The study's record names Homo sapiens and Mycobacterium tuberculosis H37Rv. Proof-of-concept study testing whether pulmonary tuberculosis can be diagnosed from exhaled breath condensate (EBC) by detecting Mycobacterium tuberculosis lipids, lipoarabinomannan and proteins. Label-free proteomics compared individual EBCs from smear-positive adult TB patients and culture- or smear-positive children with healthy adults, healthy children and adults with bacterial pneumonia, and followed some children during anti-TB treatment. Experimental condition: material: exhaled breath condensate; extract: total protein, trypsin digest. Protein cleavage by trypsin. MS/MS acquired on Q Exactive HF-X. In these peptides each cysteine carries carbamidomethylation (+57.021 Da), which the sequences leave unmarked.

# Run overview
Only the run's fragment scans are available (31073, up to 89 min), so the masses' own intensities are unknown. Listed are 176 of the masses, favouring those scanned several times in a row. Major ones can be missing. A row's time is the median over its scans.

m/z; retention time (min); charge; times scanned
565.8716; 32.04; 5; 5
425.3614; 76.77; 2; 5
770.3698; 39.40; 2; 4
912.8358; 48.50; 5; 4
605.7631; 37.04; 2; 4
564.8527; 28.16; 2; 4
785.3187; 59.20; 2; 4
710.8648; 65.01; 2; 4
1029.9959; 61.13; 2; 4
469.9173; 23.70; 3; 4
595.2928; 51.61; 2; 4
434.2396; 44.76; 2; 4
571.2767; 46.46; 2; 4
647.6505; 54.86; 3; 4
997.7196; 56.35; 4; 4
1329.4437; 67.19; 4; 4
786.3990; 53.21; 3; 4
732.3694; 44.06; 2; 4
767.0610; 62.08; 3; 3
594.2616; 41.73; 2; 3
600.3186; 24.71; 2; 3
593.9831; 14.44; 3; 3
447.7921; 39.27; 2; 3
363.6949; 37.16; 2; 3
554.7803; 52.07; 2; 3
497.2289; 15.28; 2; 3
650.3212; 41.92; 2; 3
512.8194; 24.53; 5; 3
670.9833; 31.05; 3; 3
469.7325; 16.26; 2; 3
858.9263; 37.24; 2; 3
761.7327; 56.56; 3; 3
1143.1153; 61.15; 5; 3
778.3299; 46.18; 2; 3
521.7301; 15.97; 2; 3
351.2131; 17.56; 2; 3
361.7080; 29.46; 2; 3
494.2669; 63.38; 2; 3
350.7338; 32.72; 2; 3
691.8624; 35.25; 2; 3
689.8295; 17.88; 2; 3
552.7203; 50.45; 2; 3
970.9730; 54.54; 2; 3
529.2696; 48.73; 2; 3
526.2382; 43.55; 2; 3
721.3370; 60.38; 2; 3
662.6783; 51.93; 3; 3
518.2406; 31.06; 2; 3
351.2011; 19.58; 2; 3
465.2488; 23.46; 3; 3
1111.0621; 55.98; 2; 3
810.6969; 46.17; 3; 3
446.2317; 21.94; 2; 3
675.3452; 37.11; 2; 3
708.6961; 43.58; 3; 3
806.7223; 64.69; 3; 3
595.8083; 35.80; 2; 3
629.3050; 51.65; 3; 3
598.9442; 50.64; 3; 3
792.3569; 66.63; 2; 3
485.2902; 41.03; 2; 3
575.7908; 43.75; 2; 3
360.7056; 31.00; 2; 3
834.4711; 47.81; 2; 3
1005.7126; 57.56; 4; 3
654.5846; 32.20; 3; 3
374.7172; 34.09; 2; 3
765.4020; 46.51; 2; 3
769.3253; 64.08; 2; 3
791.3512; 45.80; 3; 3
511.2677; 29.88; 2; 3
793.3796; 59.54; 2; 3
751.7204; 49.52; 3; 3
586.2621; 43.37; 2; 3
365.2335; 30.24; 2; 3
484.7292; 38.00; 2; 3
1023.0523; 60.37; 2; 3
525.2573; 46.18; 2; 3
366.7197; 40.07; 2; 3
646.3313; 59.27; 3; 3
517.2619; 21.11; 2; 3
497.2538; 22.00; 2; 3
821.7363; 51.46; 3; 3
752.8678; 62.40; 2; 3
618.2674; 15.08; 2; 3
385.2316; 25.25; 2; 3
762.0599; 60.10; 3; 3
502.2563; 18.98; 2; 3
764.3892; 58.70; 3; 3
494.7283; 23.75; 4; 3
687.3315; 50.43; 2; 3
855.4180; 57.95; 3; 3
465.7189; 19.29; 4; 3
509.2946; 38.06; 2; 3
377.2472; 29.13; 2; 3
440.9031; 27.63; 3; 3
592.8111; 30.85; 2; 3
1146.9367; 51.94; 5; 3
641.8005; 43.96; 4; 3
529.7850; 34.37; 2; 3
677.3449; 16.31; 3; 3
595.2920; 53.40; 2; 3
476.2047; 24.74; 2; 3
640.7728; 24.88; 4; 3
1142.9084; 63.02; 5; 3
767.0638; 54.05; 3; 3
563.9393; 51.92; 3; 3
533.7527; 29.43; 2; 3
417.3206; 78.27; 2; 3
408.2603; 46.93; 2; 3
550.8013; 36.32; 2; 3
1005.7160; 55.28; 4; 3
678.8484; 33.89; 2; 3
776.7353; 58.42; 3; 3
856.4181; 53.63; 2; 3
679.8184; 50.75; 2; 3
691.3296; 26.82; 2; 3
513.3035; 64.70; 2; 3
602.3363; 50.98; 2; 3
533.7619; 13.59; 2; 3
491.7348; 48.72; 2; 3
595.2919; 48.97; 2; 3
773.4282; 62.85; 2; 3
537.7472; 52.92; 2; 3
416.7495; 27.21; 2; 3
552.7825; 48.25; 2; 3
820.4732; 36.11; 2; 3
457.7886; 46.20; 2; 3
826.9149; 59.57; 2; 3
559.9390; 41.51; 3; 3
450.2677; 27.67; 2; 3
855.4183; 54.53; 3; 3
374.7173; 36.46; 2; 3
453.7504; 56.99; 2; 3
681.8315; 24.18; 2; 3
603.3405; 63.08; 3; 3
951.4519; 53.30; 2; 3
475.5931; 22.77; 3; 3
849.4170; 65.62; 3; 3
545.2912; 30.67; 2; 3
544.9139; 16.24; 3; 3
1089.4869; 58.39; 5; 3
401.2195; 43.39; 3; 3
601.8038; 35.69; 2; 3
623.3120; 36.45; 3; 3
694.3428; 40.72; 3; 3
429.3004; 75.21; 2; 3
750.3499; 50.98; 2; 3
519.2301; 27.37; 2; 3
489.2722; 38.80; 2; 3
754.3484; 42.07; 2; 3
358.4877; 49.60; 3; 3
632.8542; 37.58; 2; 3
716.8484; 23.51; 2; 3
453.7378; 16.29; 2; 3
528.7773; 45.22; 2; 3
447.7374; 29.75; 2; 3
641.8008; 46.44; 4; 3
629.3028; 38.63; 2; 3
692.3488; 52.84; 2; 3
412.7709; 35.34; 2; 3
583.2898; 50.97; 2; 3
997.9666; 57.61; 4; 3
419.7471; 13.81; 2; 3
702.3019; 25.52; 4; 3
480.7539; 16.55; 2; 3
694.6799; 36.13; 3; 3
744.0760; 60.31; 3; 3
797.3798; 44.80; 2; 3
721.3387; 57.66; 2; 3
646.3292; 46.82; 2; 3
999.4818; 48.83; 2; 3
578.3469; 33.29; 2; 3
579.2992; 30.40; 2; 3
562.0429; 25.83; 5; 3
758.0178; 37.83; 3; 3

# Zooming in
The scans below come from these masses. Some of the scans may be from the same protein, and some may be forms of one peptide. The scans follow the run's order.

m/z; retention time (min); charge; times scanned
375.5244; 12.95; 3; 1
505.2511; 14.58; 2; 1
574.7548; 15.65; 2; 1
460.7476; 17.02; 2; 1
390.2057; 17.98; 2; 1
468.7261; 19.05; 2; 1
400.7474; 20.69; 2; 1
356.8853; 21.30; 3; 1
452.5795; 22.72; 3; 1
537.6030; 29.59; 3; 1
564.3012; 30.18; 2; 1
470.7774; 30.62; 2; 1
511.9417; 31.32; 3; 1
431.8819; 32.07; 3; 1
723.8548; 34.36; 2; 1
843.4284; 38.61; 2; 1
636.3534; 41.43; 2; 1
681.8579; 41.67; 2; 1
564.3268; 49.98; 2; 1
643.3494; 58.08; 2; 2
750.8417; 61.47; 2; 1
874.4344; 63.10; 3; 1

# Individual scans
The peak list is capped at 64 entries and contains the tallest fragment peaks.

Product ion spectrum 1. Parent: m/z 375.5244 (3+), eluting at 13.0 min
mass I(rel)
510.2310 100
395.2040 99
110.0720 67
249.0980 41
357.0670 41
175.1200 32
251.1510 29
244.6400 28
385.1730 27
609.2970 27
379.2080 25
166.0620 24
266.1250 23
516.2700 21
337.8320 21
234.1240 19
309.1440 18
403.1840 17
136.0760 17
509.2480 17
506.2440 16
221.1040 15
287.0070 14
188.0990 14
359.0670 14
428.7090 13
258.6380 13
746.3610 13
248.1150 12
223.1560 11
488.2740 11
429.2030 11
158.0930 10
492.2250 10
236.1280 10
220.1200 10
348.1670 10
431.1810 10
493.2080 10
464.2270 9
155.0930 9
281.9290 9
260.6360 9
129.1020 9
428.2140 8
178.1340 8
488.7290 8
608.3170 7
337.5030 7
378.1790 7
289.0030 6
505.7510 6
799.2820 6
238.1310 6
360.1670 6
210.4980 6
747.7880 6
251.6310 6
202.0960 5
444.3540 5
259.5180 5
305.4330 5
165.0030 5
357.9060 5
Potential peptides:
#1 LHQHVN[Deamidated]GYR 0.99
Source protein: Conserved protein (Rv3169, O53319, Mycobacterium tuberculosis)
Ion assignments: y1+ = 175.12; y3+ = 395.20; y4+ = 510.23; y5+ = 609.30; y6+ = 746.36; y8++ = 506.24; y8+++ = 337.83; b2+ = 251.15; b3+ = 379.21; b4+ = 516.27; b4++ = 258.64; y1-NH3+ = 158.09; y3-NH3+ = 378.18; y4-H2O+ = 492.23; y4-NH3+ = 493.21; y7-NH3++ = 429.20; a2+ = 223.16; a4+ = 488.27; int HQ-CO = 238.13; int HQ = 266.13; int HQH = 403.18; H immonium = 110.07; Y immonium = 136.08

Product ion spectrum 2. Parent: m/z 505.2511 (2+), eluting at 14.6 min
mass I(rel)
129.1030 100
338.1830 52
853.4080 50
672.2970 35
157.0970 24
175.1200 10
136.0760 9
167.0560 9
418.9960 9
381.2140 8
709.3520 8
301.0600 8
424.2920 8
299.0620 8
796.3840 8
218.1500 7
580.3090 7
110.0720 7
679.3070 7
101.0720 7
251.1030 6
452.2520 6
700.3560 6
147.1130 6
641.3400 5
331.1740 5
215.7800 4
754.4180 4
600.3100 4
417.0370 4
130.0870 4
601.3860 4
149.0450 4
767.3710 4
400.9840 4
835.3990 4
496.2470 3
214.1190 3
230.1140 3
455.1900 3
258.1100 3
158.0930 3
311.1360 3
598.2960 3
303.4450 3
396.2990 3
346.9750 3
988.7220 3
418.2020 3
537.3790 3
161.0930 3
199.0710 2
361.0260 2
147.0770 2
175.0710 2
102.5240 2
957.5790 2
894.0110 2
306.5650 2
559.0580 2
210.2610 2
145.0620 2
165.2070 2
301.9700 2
Potential peptides:
#1 GVGSEQAYAK 0.99
Source protein: Broad-specificity linear acyl-CoA dehydrogenase FadE5 (fadE5, O53666, Mycobacterium tuberculosis)
Ion assignments: y1+ = 147.11; y2+ = 218.15; y3+ = 381.21; y4+ = 452.25; y5+ = 580.31; y6+ = 709.35; y7+ = 796.38; y8+ = 853.41; b2+ = 157.10; b3+ = 214.12; y1-NH3+ = 130.09; y8-H2O+ = 835.40; y8-H2O++ = 418.20; a2+ = 129.10; p-H2O++ = 496.25; int GS = 145.06; int EQ-CO = 230.11; int EQ = 258.11; Q immonium = 101.07; Y immonium = 136.08

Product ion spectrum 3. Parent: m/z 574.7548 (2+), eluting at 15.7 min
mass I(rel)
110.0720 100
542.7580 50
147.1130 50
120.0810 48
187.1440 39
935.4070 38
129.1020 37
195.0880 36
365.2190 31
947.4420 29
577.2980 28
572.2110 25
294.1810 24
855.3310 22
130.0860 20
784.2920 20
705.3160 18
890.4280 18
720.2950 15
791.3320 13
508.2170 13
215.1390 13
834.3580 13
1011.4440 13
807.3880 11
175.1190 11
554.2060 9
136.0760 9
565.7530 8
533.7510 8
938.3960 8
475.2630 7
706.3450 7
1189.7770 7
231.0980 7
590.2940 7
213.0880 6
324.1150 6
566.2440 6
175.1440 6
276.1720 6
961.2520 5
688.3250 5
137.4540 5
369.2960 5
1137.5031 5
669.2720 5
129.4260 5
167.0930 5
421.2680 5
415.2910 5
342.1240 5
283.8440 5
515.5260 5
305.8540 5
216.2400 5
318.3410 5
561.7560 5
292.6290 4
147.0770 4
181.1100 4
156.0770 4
Potential peptides:
#1 HGM[Oxidation]TEPDAFK 0.99
Source protein: Transcriptional regulatory protein PdtaR (pdtaR, P9WGM3, Mycobacterium tuberculosis)
Ion assignments: y1+ = 147.11; y2+ = 294.18; y3+ = 365.22; y5+ = 577.30; y6+ = 706.35; y7+ = 807.39; y9+ = 1011.44; b2+ = 195.09; b3+ = 342.12; b5+ = 572.21; b6+ = 669.27; b7+ = 784.29; b8+ = 855.33; y1-H2O+ = 129.10; y1-NH3+ = 130.09; y2-H2O+ = 276.17; y6-H2O+ = 688.33; y8-CH4SO+ = 890.43; y9-CH4SO+ = 947.44; b3-H2O+ = 324.12; b5-CH4SO+ = 508.22; b5-H2O+ = 554.21; b7-CH4SO+ = 720.30; b8-CH4SO+ = 791.33; b9-CH4SO+ = 938.40; a2+ = 167.09; p-CH4SO++ = 542.76; p-H2O++ = 565.75; p-NH3++ = 566.24; int PD = 213.09; int TE = 231.10; H immonium = 110.07; F immonium = 120.08
Looks chimeric with: TLTEDDASAAR [z=2] - y1+ = 175.12; b2+ = 215.14; y5+ = 475.26; y6+ = 590.29; y7+ = 705.32; y8+ = 834.36; y9+ = 935.41

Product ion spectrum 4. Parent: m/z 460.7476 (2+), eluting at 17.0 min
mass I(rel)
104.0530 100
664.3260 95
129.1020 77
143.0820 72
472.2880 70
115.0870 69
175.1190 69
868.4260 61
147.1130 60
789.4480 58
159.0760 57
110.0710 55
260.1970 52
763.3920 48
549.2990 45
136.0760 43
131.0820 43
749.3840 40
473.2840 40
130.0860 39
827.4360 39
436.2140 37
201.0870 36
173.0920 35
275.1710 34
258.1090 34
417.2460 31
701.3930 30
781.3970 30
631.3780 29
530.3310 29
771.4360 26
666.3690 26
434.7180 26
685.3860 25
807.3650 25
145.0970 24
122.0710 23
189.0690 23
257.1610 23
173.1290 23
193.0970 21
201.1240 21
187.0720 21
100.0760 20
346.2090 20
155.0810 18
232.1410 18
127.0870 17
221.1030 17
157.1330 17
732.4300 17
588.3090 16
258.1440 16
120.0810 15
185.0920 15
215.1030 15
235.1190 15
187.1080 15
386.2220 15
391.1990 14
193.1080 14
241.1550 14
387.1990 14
Potential peptides:
#1 MGTTLAAQK 0.99
Source protein: Acyl-CoA dehydrogenase fadE16 (ERS007681_00198, A0A654T4K6, Mycobacterium tuberculosis)
Ion assignments: y1+ = 147.11; y2+ = 275.17; y3+ = 346.21; y4+ = 417.25; y5+ = 530.33; y6+ = 631.38; y7+ = 732.43; y8+ = 789.45; b2+ = 189.07; y1-H2O+ = 129.10; y1-NH3+ = 130.09; y2-H2O+ = 257.16; y2-NH3+ = 258.14; y8-H2O+ = 771.44; y8-H2O++ = 386.22; M immonium = 104.05

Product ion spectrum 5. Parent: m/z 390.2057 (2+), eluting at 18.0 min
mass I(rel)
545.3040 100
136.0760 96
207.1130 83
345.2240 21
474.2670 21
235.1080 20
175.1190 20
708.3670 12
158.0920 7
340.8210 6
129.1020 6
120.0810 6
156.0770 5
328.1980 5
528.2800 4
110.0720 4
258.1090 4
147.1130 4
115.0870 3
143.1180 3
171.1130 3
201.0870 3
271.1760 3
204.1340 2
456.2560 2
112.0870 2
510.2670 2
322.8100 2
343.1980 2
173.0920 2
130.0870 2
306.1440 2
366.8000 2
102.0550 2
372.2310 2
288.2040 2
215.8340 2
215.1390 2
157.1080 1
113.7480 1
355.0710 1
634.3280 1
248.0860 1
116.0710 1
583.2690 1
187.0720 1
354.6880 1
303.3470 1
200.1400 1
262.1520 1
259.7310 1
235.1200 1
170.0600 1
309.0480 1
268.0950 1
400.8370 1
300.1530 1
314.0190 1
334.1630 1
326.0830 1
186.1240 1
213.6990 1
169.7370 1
Potential peptides:
#1 AYAEGLR 0.99
Source protein: Broad-specificity linear acyl-CoA dehydrogenase FadE5 (fadE5, O53666, Mycobacterium tuberculosis)
Ion assignments: y1+ = 175.12; y2+ = 288.20; y3+ = 345.22; y4+ = 474.27; y5+ = 545.30; y6+ = 708.37; y6++ = 354.69; b2+ = 235.11; b3+ = 306.14; y1-H2O+ = 157.11; y1-NH3+ = 158.09; y2-NH3+ = 271.18; y3-NH3+ = 328.20; y4-H2O+ = 456.26; y5-NH3+ = 528.28; a2+ = 207.11; int GL-CO = 143.12; int GL = 171.11; int AE-CO = 173.09; int EG = 187.07; int AE = 201.09; int AEG = 258.11; int EGL = 300.15; E immonium = 102.06; R-NH3 immonium = 112.09; Y immonium = 136.08

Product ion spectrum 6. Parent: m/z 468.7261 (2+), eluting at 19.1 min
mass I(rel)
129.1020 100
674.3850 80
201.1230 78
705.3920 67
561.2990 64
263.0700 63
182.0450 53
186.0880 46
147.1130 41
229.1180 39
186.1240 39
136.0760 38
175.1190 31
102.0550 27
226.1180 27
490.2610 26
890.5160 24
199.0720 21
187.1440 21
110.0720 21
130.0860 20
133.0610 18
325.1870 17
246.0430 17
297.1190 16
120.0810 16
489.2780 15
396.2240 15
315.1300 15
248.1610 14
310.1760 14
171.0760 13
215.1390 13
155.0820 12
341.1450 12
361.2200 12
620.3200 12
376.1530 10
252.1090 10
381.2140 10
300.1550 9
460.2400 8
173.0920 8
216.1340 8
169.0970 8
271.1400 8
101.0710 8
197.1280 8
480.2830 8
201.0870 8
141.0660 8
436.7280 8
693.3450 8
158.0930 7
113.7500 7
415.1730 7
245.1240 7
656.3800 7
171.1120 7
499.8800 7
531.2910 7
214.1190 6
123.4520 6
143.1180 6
Potential peptides:
#1 DM[Oxidation]LAEVSR 0.99
Source protein: Broad-specificity linear acyl-CoA dehydrogenase FadE5 (fadE5, O53666, Mycobacterium tuberculosis)
Ion assignments: y1+ = 175.12; y3+ = 361.22; y4+ = 490.26; y5+ = 561.30; y6+ = 674.39; b2+ = 263.07; b3+ = 376.15; y1-NH3+ = 158.09; y2-NH3+ = 245.12; b2-CH4SO+ = 199.07; p-CH4SO++ = 436.73; int AEV = 300.16; E immonium = 102.06

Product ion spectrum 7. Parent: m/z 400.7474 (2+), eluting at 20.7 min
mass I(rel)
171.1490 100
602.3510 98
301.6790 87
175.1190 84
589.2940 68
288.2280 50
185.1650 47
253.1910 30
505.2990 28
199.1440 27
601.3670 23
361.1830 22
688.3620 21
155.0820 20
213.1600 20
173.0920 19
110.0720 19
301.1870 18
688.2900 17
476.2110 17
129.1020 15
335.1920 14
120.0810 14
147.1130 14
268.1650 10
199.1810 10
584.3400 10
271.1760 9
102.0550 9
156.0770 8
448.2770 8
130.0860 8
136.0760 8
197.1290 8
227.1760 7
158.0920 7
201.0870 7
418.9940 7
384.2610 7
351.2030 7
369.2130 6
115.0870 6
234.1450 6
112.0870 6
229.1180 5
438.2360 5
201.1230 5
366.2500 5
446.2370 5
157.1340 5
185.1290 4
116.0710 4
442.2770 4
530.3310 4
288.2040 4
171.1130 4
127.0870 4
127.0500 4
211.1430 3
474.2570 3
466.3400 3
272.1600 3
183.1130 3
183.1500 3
Potential peptides:
#1 VVPGLTSK 0.99
Source protein: Probable short-chain type dehydrogenase/reductase (Rv2509, I6Y9I3, Mycobacterium tuberculosis)
Ion assignments: y1+ = 147.11; y2+ = 234.15; y3+ = 335.19; y4+ = 448.28; y5+ = 505.30; y6+ = 602.35; y6++ = 301.68; b2+ = 199.14; y1-H2O+ = 129.10; y1-NH3+ = 130.09; y6-H2O+ = 584.34; a2+ = 171.15; int PGL = 268.17; int GLT = 272.16; int PGLT = 369.21

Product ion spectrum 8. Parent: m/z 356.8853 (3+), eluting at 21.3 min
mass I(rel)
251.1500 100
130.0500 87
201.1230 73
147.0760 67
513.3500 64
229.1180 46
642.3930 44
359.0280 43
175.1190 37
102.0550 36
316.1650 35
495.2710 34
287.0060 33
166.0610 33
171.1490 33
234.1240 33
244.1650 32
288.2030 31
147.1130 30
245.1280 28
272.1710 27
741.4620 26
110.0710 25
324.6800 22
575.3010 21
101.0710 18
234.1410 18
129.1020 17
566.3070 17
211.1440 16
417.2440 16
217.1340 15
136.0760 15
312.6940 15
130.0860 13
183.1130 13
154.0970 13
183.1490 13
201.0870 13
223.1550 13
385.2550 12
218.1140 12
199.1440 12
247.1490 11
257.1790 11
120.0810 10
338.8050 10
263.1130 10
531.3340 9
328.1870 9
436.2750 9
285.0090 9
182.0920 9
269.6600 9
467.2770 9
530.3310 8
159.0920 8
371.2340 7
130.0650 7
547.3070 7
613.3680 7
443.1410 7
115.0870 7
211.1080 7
Potential peptides:
#1 VEVVEPLRK 0.99
Source protein: Conserved protein (Rv3169, O53319, Mycobacterium tuberculosis)
Ion assignments: y1+ = 147.11; y4+ = 513.35; y4++ = 257.18; y5+ = 642.39; y6+ = 741.46; y6++ = 371.23; b2+ = 229.12; b3+ = 328.19; y1-H2O+ = 129.10; y1-NH3+ = 130.09; y5-H2O++ = 312.69; b2-H2O+ = 211.11; a2+ = 201.12; E immonium = 102.06

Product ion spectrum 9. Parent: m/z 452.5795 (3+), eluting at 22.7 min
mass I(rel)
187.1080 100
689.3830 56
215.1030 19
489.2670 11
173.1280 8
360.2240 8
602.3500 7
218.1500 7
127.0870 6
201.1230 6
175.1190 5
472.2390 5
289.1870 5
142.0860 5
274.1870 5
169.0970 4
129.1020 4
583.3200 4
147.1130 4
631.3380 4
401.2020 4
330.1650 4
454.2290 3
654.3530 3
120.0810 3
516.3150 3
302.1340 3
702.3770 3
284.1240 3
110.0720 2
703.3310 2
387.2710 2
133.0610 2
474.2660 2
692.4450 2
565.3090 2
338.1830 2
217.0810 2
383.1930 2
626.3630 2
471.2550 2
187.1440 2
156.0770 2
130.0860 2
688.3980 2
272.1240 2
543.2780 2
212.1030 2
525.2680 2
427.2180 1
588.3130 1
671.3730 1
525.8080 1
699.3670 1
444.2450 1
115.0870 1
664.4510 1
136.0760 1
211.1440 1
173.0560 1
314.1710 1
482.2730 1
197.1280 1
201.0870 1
Potential peptides:
#1 VRPETAADEIVR 0.90
Source protein: Steroid C26-monooxygenase (cyp125, P9WPP1, Mycobacterium tuberculosis)
Ion assignments: y1+ = 175.12; y2+ = 274.19; y3+ = 387.27; y4+ = 516.32; y5+ = 631.34; y6+ = 702.38; b4+ = 482.27; b5+ = 583.32; b6+ = 654.35; b2-NH3++ = 120.08; b5-H2O+ = 565.31; a6+ = 626.36
Looks chimeric with: DVSLEAAAK [z=2] - y1+ = 147.11; b2+ = 215.10; y2+ = 218.15; y3+ = 289.19; b3+ = 302.13; y4+ = 360.22; y5+ = 489.27; y6+ = 602.35; y7+ = 689.38

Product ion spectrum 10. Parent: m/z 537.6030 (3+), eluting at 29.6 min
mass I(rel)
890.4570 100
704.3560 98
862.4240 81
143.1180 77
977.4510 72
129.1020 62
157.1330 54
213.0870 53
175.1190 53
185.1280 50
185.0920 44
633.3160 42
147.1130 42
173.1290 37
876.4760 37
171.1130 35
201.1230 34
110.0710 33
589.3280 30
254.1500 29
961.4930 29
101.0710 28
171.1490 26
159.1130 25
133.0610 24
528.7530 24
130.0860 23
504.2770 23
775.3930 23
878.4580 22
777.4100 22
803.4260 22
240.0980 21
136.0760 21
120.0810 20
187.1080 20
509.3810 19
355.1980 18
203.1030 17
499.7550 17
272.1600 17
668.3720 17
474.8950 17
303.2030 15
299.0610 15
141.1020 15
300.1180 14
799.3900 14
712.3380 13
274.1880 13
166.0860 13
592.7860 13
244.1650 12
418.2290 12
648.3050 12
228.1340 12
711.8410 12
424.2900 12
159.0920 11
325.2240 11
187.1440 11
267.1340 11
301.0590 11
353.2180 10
Potential peptides:
#1 AVQQADGSWHIDGVK 0.99
Source protein: Broad-specificity linear acyl-CoA dehydrogenase FadE5 (fadE5, O53666, Mycobacterium tuberculosis)
Ion assignments: y1+ = 147.11; y3+ = 303.20; y4+ = 418.23; y6+ = 668.37; y9++ = 499.76; y11++ = 592.79; b2+ = 171.11; y1-H2O+ = 129.10; y1-NH3+ = 130.09; y12-NH3++ = 648.31; y13-H2O++ = 711.84; y13-NH3++ = 712.34; a2+ = 143.12; Q immonium = 101.07; H immonium = 110.07; W immonium = 159.09

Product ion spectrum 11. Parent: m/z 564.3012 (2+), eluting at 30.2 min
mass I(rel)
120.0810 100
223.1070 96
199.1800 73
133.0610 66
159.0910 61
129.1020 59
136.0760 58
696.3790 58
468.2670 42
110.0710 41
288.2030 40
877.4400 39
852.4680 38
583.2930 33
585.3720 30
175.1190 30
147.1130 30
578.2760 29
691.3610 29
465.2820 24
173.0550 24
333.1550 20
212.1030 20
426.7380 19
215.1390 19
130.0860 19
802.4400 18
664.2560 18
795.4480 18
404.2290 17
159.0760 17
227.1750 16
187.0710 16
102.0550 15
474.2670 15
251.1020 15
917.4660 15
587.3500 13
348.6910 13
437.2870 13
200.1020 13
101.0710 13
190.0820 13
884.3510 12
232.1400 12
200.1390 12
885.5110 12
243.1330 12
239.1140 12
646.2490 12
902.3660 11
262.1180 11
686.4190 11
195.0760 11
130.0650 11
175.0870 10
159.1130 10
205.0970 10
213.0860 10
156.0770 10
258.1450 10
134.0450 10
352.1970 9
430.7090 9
Potential peptides:
#1 AGFGVIDHVGR 0.99
Source protein: Conserved protein (Rv3169, O53319, Mycobacterium tuberculosis)
Ion assignments: y1+ = 175.12; y2+ = 232.14; y4+ = 468.27; y5+ = 583.29; y6+ = 696.38; y6++ = 348.69; y7+ = 795.45; y8+ = 852.47; y8++ = 426.74; b4+ = 333.16; a2+ = 101.07; int GFG = 262.12; H immonium = 110.07; F immonium = 120.08

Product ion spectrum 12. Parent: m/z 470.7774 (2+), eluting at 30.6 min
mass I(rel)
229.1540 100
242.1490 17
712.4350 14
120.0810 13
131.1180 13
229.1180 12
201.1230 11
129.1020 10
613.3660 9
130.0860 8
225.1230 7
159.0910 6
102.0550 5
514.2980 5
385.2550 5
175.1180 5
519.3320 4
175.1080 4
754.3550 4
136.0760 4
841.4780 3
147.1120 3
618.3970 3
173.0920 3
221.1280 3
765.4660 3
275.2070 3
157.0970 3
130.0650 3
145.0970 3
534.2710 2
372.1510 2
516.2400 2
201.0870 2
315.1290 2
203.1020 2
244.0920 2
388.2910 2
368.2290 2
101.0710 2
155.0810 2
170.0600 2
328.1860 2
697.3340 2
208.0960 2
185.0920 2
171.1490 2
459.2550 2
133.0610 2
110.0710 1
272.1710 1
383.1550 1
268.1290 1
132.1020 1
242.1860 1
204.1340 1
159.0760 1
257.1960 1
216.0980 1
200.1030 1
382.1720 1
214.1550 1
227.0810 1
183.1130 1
Against scan 8, this peptide measures about 128.09 Da lighter. The peaks in common include scan 8's b2+ and b3+. Shifted by that mass: that scan's y4+ to 385.26 (y3+ here), y5+ to 514.30 (y4+ here), y6+ to 613.37 (y5+ here).
Potential peptides:
#1 VEVVEPLR 0.99
Source protein: Conserved protein (Rv3169, O53319, Mycobacterium tuberculosis)
Ion assignments: y1+ = 175.12; y3+ = 385.26; y4+ = 514.30; y5+ = 613.37; y6+ = 712.44; y7+ = 841.48; b2+ = 229.12; b3+ = 328.19; y3-NH3+ = 368.23; a2+ = 201.12; E immonium = 102.06
Looks chimeric with: TTAENEFVMLKK [z=3] - y1+ = 147.11; b2+ = 203.10; y2+ = 275.21; y3+ = 388.29; y4+ = 519.33; y5+ = 618.40; y6+ = 765.47

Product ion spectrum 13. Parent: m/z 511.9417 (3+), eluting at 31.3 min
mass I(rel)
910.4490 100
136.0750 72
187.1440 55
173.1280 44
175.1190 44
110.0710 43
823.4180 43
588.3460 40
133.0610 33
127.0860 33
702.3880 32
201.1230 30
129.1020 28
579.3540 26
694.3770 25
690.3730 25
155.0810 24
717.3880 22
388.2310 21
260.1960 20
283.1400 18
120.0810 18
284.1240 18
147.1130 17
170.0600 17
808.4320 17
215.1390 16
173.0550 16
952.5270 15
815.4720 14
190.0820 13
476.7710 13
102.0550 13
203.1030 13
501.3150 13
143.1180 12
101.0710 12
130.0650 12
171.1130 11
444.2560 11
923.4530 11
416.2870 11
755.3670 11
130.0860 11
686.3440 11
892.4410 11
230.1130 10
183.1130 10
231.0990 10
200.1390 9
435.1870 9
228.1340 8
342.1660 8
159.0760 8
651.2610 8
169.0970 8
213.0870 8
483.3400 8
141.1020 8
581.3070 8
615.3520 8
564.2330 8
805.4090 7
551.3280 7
Potential peptides:
#1 GPADLQHLSQAQLR 0.90
Source protein: 1-deoxy-D-xylulose-5-phosphate synthase (dxs, P9WNS3, Mycobacterium tuberculosis)
Ion assignments: y1+ = 175.12; y5+ = 615.35; y6+ = 702.39; y7+ = 815.47; y8+ = 952.53; y8++ = 476.77; y12++ = 690.37; b2+ = 155.08; a2+ = 127.09; int PAD = 284.12; Q immonium = 101.07; H immonium = 110.07
Looks chimeric with: LSEDYGVLK [z=2] - y1+ = 147.11; b2+ = 201.12; y2+ = 260.20; y4+ = 416.29; y6+ = 694.38; y7+ = 823.42; y8+ = 910.45

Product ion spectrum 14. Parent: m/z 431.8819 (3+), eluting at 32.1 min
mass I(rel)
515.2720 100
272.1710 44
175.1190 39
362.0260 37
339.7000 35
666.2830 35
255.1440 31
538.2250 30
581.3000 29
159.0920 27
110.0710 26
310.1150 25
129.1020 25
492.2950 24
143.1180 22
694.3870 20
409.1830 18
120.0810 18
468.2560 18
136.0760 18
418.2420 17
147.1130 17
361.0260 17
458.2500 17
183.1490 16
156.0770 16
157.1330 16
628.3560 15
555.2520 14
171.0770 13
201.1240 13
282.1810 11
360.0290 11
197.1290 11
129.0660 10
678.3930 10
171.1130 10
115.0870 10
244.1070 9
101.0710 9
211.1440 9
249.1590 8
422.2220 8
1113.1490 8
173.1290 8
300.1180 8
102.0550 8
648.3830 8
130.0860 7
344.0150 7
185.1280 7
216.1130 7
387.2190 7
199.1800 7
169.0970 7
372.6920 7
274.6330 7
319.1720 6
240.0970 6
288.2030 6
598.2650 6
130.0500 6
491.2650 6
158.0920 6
Potential peptides:
#1 DGHVEQLGWPR 0.99
Source protein: Conserved protein (Rv3169, O53319, Mycobacterium tuberculosis)
Ion assignments: y1+ = 175.12; y2+ = 272.17; y3+ = 458.25; y4+ = 515.27; y5+ = 628.36; b3+ = 310.12; b4+ = 409.18; b5+ = 538.23; b6+ = 666.28; y1-NH3+ = 158.09; y2-NH3+ = 255.14; int LG-CO = 143.12; int LG = 171.11; int GW-CO = 216.11; int GW = 244.11; Q immonium = 101.07; E immonium = 102.06; H immonium = 110.07; W immonium = 159.09

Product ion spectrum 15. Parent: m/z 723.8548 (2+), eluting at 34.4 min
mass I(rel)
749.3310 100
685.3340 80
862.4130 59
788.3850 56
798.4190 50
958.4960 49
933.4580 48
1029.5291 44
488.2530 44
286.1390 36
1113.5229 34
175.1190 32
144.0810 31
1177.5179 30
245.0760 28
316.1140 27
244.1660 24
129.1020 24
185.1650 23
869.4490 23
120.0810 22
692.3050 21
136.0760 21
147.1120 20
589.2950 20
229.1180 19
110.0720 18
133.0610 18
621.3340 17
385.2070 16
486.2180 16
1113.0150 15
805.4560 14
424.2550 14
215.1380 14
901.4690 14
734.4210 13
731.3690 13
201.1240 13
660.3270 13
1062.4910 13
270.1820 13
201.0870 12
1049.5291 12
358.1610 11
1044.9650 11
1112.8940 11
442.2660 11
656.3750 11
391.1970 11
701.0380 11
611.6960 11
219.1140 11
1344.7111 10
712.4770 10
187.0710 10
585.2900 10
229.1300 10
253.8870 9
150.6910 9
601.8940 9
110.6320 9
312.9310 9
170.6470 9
Potential peptides:
#1 VGIDEALGGM[Oxidation]PM[Oxidation]PK 0.99
Source protein: Broad-specificity linear acyl-CoA dehydrogenase FadE5 (fadE5, O53666, Mycobacterium tuberculosis)
Ion assignments: y1+ = 147.11; y2+ = 244.17; y3+ = 391.20; y4+ = 488.25; y6+ = 692.31; y7+ = 749.33; y8+ = 862.41; y9+ = 933.46; y10+ = 1062.49; y11+ = 1177.52; b3+ = 270.18; b4+ = 385.21; b6+ = 585.29; y4-CH4SO+ = 424.26; y7-CH4SO+ = 685.33; y8-CH4SO+ = 798.42; y9-CH4SO+ = 869.45; y11-CH4SO+ = 1113.52; a2+ = 129.10; int GID = 286.14; int DEA = 316.11; int IDE = 358.16
Looks chimeric with: TTTLAGLGAAPTTDR [z=2] - y1+ = 175.12; y5+ = 589.30; y6+ = 660.33; y7+ = 731.37; y8+ = 788.39; y9+ = 901.47; y10+ = 958.50; y11+ = 1029.53; y14+ = 1344.71

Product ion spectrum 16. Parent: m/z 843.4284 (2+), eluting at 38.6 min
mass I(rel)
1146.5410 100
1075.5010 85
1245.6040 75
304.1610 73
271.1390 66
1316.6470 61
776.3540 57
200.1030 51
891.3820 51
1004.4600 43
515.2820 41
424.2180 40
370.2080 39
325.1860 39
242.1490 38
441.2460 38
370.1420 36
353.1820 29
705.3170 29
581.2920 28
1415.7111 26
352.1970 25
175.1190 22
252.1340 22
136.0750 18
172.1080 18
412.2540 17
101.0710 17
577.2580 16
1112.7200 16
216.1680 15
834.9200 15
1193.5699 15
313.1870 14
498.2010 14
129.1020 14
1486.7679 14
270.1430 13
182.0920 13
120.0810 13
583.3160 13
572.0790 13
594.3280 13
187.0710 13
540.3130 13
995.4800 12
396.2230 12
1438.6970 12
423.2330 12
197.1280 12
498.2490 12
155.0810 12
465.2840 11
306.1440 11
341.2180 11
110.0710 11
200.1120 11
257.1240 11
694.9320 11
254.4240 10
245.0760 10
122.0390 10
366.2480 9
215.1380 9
Potential peptides:
#1 QAAVAVAALDAGATGDER 0.99
Source protein: Broad-specificity linear acyl-CoA dehydrogenase FadE5 (fadE5, O53666, Mycobacterium tuberculosis)
Ion assignments: y1+ = 175.12; y2+ = 304.16; y5+ = 577.26; y7+ = 705.32; y8+ = 776.35; y9+ = 891.38; y10+ = 1004.46; y11+ = 1075.50; y12+ = 1146.54; y13+ = 1245.60; y14+ = 1316.65; y15+ = 1415.71; b2+ = 200.10; b3+ = 271.14; b4+ = 370.21; b5+ = 441.25; b6+ = 540.31; b2-H2O+ = 182.09; b4-H2O+ = 352.20; b4-NH3+ = 353.18; b5-H2O+ = 423.23; b5-NH3+ = 424.22; b7-NH3+ = 594.33; a1+ = 101.07; a2+ = 172.11; p-NH3++ = 834.92; int DA = 187.07; int AAV = 242.15; int DE = 245.08; int AAVA = 313.19; int AVAV = 341.22

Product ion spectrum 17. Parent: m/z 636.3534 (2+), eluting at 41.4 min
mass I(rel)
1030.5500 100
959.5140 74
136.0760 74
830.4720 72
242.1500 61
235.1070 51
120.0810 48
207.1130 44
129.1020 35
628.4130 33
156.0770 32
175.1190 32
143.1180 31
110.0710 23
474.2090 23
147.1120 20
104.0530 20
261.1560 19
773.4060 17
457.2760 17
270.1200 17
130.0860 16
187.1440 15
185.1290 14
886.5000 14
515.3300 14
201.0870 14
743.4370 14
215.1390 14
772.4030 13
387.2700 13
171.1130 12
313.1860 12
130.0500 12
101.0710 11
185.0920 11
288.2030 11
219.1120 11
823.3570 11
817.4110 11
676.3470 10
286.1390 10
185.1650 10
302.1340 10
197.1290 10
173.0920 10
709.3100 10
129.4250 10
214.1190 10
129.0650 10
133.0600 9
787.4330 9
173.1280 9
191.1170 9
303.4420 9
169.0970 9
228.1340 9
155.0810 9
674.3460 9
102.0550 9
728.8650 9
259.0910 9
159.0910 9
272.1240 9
Potential peptides:
#1 AGIAESDLQVIR 0.99
Source protein: Acyl-CoA dehydrogenase fadE16 (ERS007681_00198, A0A654T4K6, Mycobacterium tuberculosis)
Ion assignments: y1+ = 175.12; y2+ = 288.20; y3+ = 387.27; y4+ = 515.33; y5+ = 628.41; y6+ = 743.44; y7+ = 830.47; y8+ = 959.51; y9+ = 1030.55; b2+ = 129.07; b3+ = 242.15; b4+ = 313.19; a2+ = 101.07; E immonium = 102.06

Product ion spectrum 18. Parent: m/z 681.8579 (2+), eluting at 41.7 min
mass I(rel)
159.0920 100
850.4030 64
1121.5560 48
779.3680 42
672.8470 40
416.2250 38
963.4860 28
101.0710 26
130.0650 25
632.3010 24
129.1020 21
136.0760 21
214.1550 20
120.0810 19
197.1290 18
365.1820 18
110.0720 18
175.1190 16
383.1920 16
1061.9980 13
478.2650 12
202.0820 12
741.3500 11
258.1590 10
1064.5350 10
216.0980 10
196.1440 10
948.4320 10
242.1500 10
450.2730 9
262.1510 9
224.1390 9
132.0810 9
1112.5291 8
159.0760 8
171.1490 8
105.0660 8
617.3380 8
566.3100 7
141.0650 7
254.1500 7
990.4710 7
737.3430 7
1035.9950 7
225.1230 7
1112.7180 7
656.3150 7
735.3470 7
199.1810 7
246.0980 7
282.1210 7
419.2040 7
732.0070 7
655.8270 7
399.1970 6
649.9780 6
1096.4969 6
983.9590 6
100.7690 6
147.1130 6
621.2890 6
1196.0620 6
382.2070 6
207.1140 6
Potential peptides:
#1 QLGTLAFSEPGSR 0.99
Source protein: Acyl-CoA dehydrogenase fadE16 (ERS007681_00198, A0A654T4K6, Mycobacterium tuberculosis)
Ion assignments: y1+ = 175.12; y2+ = 262.15; y4+ = 416.23; y6+ = 632.30; y7+ = 779.37; y8+ = 850.40; y9+ = 963.49; y10+ = 1064.54; y11+ = 1121.56; b2+ = 242.15; y4-NH3+ = 399.20; b2-H2O+ = 224.14; b2-NH3+ = 225.12; b4-H2O+ = 382.21; b4-NH3+ = 383.19; a1+ = 101.07; a2+ = 214.16; p-H2O++ = 672.85; int GT-H2O = 141.07; int GT = 159.08; F immonium = 120.08

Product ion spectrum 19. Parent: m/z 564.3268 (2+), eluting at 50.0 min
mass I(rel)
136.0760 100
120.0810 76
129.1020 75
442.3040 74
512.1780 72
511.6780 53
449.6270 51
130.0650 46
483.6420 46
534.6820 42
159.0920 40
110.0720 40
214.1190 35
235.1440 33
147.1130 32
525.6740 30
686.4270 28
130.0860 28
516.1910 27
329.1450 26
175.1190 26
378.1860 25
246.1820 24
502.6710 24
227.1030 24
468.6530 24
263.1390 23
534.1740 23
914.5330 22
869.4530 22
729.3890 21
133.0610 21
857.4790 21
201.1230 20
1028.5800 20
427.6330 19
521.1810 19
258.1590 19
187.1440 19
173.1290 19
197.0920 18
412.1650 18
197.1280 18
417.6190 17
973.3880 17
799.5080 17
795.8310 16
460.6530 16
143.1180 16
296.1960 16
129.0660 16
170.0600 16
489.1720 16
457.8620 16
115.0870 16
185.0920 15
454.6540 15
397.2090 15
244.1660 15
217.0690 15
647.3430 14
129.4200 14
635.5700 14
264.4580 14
Potential peptides:
#1 VNDLMLPVVK 0.99
Source protein: Broad-specificity linear acyl-CoA dehydrogenase FadE5 (fadE5, O53666, Mycobacterium tuberculosis)
Ion assignments: y1+ = 147.11; y2+ = 246.18; y4+ = 442.30; y6+ = 686.43; y7+ = 799.51; y8+ = 914.53; y9+ = 1028.58; b2+ = 214.12; b3+ = 329.15; y1-H2O+ = 129.10; y1-NH3+ = 130.09; b2-NH3+ = 197.09

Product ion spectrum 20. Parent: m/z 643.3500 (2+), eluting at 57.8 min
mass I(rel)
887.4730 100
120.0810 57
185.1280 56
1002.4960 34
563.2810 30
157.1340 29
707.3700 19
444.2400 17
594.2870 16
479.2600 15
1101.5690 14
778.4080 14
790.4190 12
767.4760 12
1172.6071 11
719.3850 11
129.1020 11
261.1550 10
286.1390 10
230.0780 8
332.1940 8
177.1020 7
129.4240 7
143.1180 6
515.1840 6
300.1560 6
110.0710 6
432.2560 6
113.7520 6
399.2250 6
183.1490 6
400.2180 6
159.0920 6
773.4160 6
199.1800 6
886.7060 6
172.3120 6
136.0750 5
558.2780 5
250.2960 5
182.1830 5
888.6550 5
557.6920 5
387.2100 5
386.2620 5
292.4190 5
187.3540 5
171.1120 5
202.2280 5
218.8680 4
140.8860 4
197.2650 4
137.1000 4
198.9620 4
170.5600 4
Potential peptides:
#1 IAVDPATWLGSR 0.99
Source protein: Conserved protein (Rv3169, O53319, Mycobacterium tuberculosis)
Ion assignments: y4+ = 432.26; y6+ = 719.39; y7+ = 790.42; y8+ = 887.47; y8++ = 444.24; y9+ = 1002.50; y10+ = 1101.57; y11+ = 1172.61; b2+ = 185.13; b4+ = 399.23; a2+ = 157.13; int AV-CO = 143.12; int AV = 171.11; int AVD = 286.14; W immonium = 159.09
Looks chimeric with: KGDVYPIGDGFALDFAGGK [z=3] - y3+ = 261.16; y4+ = 332.19; b4+ = 400.22; y5+ = 479.26; b5+ = 563.28; y6+ = 594.29; y7+ = 707.37; b7+ = 773.42; y8+ = 778.41

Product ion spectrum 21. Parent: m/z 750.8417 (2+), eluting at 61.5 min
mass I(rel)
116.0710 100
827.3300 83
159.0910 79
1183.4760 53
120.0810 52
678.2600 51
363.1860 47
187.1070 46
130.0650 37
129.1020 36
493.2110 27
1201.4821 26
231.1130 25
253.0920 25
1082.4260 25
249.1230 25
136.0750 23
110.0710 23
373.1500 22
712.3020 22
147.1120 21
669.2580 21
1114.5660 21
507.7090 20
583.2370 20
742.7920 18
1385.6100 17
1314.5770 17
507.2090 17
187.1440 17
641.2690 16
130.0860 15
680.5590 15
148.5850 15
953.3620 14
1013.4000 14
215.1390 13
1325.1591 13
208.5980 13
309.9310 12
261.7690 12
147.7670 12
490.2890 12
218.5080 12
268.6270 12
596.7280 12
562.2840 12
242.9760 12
Potential peptides:
#1 HDPSGFADWSTLAP 0.99
Source protein: Conserved protein (Rv3169, O53319, Mycobacterium tuberculosis)
Ion assignments: y1+ = 116.07; y2+ = 187.11; b2+ = 253.09; b6+ = 641.27; b7+ = 712.30; b8+ = 827.33; b9+ = 1013.40; b9++ = 507.21; b11+ = 1201.48; b12+ = 1314.58; b13+ = 1385.61; b10-H2O+ = 1082.43; b11-H2O+ = 1183.48; int TL-CO = 187.14; int TL = 215.14; int ADW = 373.15; H immonium = 110.07; F immonium = 120.08; W immonium = 159.09; b9++ isotope = 507.71

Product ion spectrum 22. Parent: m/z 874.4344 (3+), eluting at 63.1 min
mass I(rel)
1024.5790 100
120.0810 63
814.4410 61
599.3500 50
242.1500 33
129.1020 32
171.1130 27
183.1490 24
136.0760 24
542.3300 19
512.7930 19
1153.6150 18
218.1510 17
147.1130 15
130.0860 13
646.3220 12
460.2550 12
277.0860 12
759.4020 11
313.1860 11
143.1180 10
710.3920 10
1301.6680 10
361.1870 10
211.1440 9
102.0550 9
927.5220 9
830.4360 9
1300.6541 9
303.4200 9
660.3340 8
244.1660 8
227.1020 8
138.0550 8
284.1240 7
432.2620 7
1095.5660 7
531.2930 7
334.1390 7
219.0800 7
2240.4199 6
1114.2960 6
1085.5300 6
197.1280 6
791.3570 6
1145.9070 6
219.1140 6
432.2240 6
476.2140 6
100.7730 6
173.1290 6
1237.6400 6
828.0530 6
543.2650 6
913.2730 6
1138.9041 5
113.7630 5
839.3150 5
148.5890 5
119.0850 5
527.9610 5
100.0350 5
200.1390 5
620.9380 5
Potential peptides:
#1 VAAAFADIAGSEFAM[Oxidation]EPISQGPGGIAK 0.99
Source protein: Conserved protein (Rv1780, O53931, Mycobacterium tuberculosis)
Ion assignments: y1+ = 147.11; y2+ = 218.15; y6+ = 542.33; y7+ = 599.35; y9+ = 814.44; y10+ = 927.52; y11+ = 1024.58; y11++ = 512.79; y12+ = 1153.62; y13+ = 1300.65; b2+ = 171.11; b3+ = 242.15; b4+ = 313.19; b5+ = 460.26; b6+ = 531.29; b7+ = 646.32; b8+ = 759.40; b9+ = 830.44; y1-H2O+ = 129.10; y1-NH3+ = 130.09; y2-H2O+ = 200.14; b12-H2O+ = 1085.53; a2+ = 143.12; a5+ = 432.26; int PI-CO = 183.15; int PI = 211.14; int AM[Oxidation] = 219.08; int AF = 219.11; int EP = 227.10; int M[Oxidation]E = 277.09; int FAD = 334.14; int AAAF = 361.19; E immonium = 102.06; F immonium = 120.08; y13+ isotope = 1301.67

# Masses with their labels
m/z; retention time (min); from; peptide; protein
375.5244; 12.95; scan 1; LHQHVN[Deamidated]GYR; Conserved protein (O53319)
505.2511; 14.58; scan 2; GVGSEQAYAK; fadE5
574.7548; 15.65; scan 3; HGM[Oxidation]TEPDAFK; pdtaR
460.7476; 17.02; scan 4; MGTTLAAQK; Acyl-CoA dehydrogenase fadE16 (A0A654T4K6)
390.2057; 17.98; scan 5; AYAEGLR; fadE5
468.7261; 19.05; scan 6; DM[Oxidation]LAEVSR; fadE5
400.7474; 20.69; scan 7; VVPGLTSK; Probable short-chain type dehydrogenase/reductase (I6Y9I3)
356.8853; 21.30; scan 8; VEVVEPLRK; Conserved protein (O53319)
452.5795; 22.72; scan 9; VRPETAADEIVR; cyp125
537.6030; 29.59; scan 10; AVQQADGSWHIDGVK; fadE5
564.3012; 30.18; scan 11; AGFGVIDHVGR; Conserved protein (O53319)
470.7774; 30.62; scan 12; VEVVEPLR; Conserved protein (O53319)
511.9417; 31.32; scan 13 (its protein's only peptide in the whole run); GPADLQHLSQAQLR; dxs (rests on one peptide)
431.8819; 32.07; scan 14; DGHVEQLGWPR; Conserved protein (O53319)
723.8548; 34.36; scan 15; VGIDEALGGM[Oxidation]PM[Oxidation]PK; fadE5
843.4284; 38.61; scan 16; QAAVAVAALDAGATGDER; fadE5
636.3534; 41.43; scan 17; AGIAESDLQVIR; Acyl-CoA dehydrogenase fadE16 (A0A654T4K6)
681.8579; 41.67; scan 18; QLGTLAFSEPGSR; Acyl-CoA dehydrogenase fadE16 (A0A654T4K6)
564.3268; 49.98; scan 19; VNDLMLPVVK; fadE5
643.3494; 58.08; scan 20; IAVDPATWLGSR; Conserved protein (O53319)
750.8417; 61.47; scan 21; HDPSGFADWSTLAP; Conserved protein (O53319)
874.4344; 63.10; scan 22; VAAAFADIAGSEFAM[Oxidation]EPISQGPGGIAK; Conserved protein (O53931)

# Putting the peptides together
- Scans 1, 8, 11, 12, 14, 20 and 21: 7 peptides of Conserved protein (Rv3169, O53319, Mycobacterium tuberculosis). These scans cover residues 86-103, 164-175, 238-248, 326-336 and 361-374 of its 374 residues.
- Scans 2, 5, 6, 10, 15, 16 and 19: 7 peptides of Broad-specificity linear acyl-CoA dehydrogenase FadE5 (fadE5, O53666, Mycobacterium tuberculosis). These scans cover residues 40-47, 95-108, 180-194, 360-366, 395-414 and 551-568 of its 611 residues.
- Scans 4, 17 and 18: 3 peptides of Acyl-CoA dehydrogenase fadE16 (ERS007681_00198, A0A654T4K6, Mycobacterium tuberculosis). These scans cover residues 107-119, 277-285 and 510-521 of its 649 residues.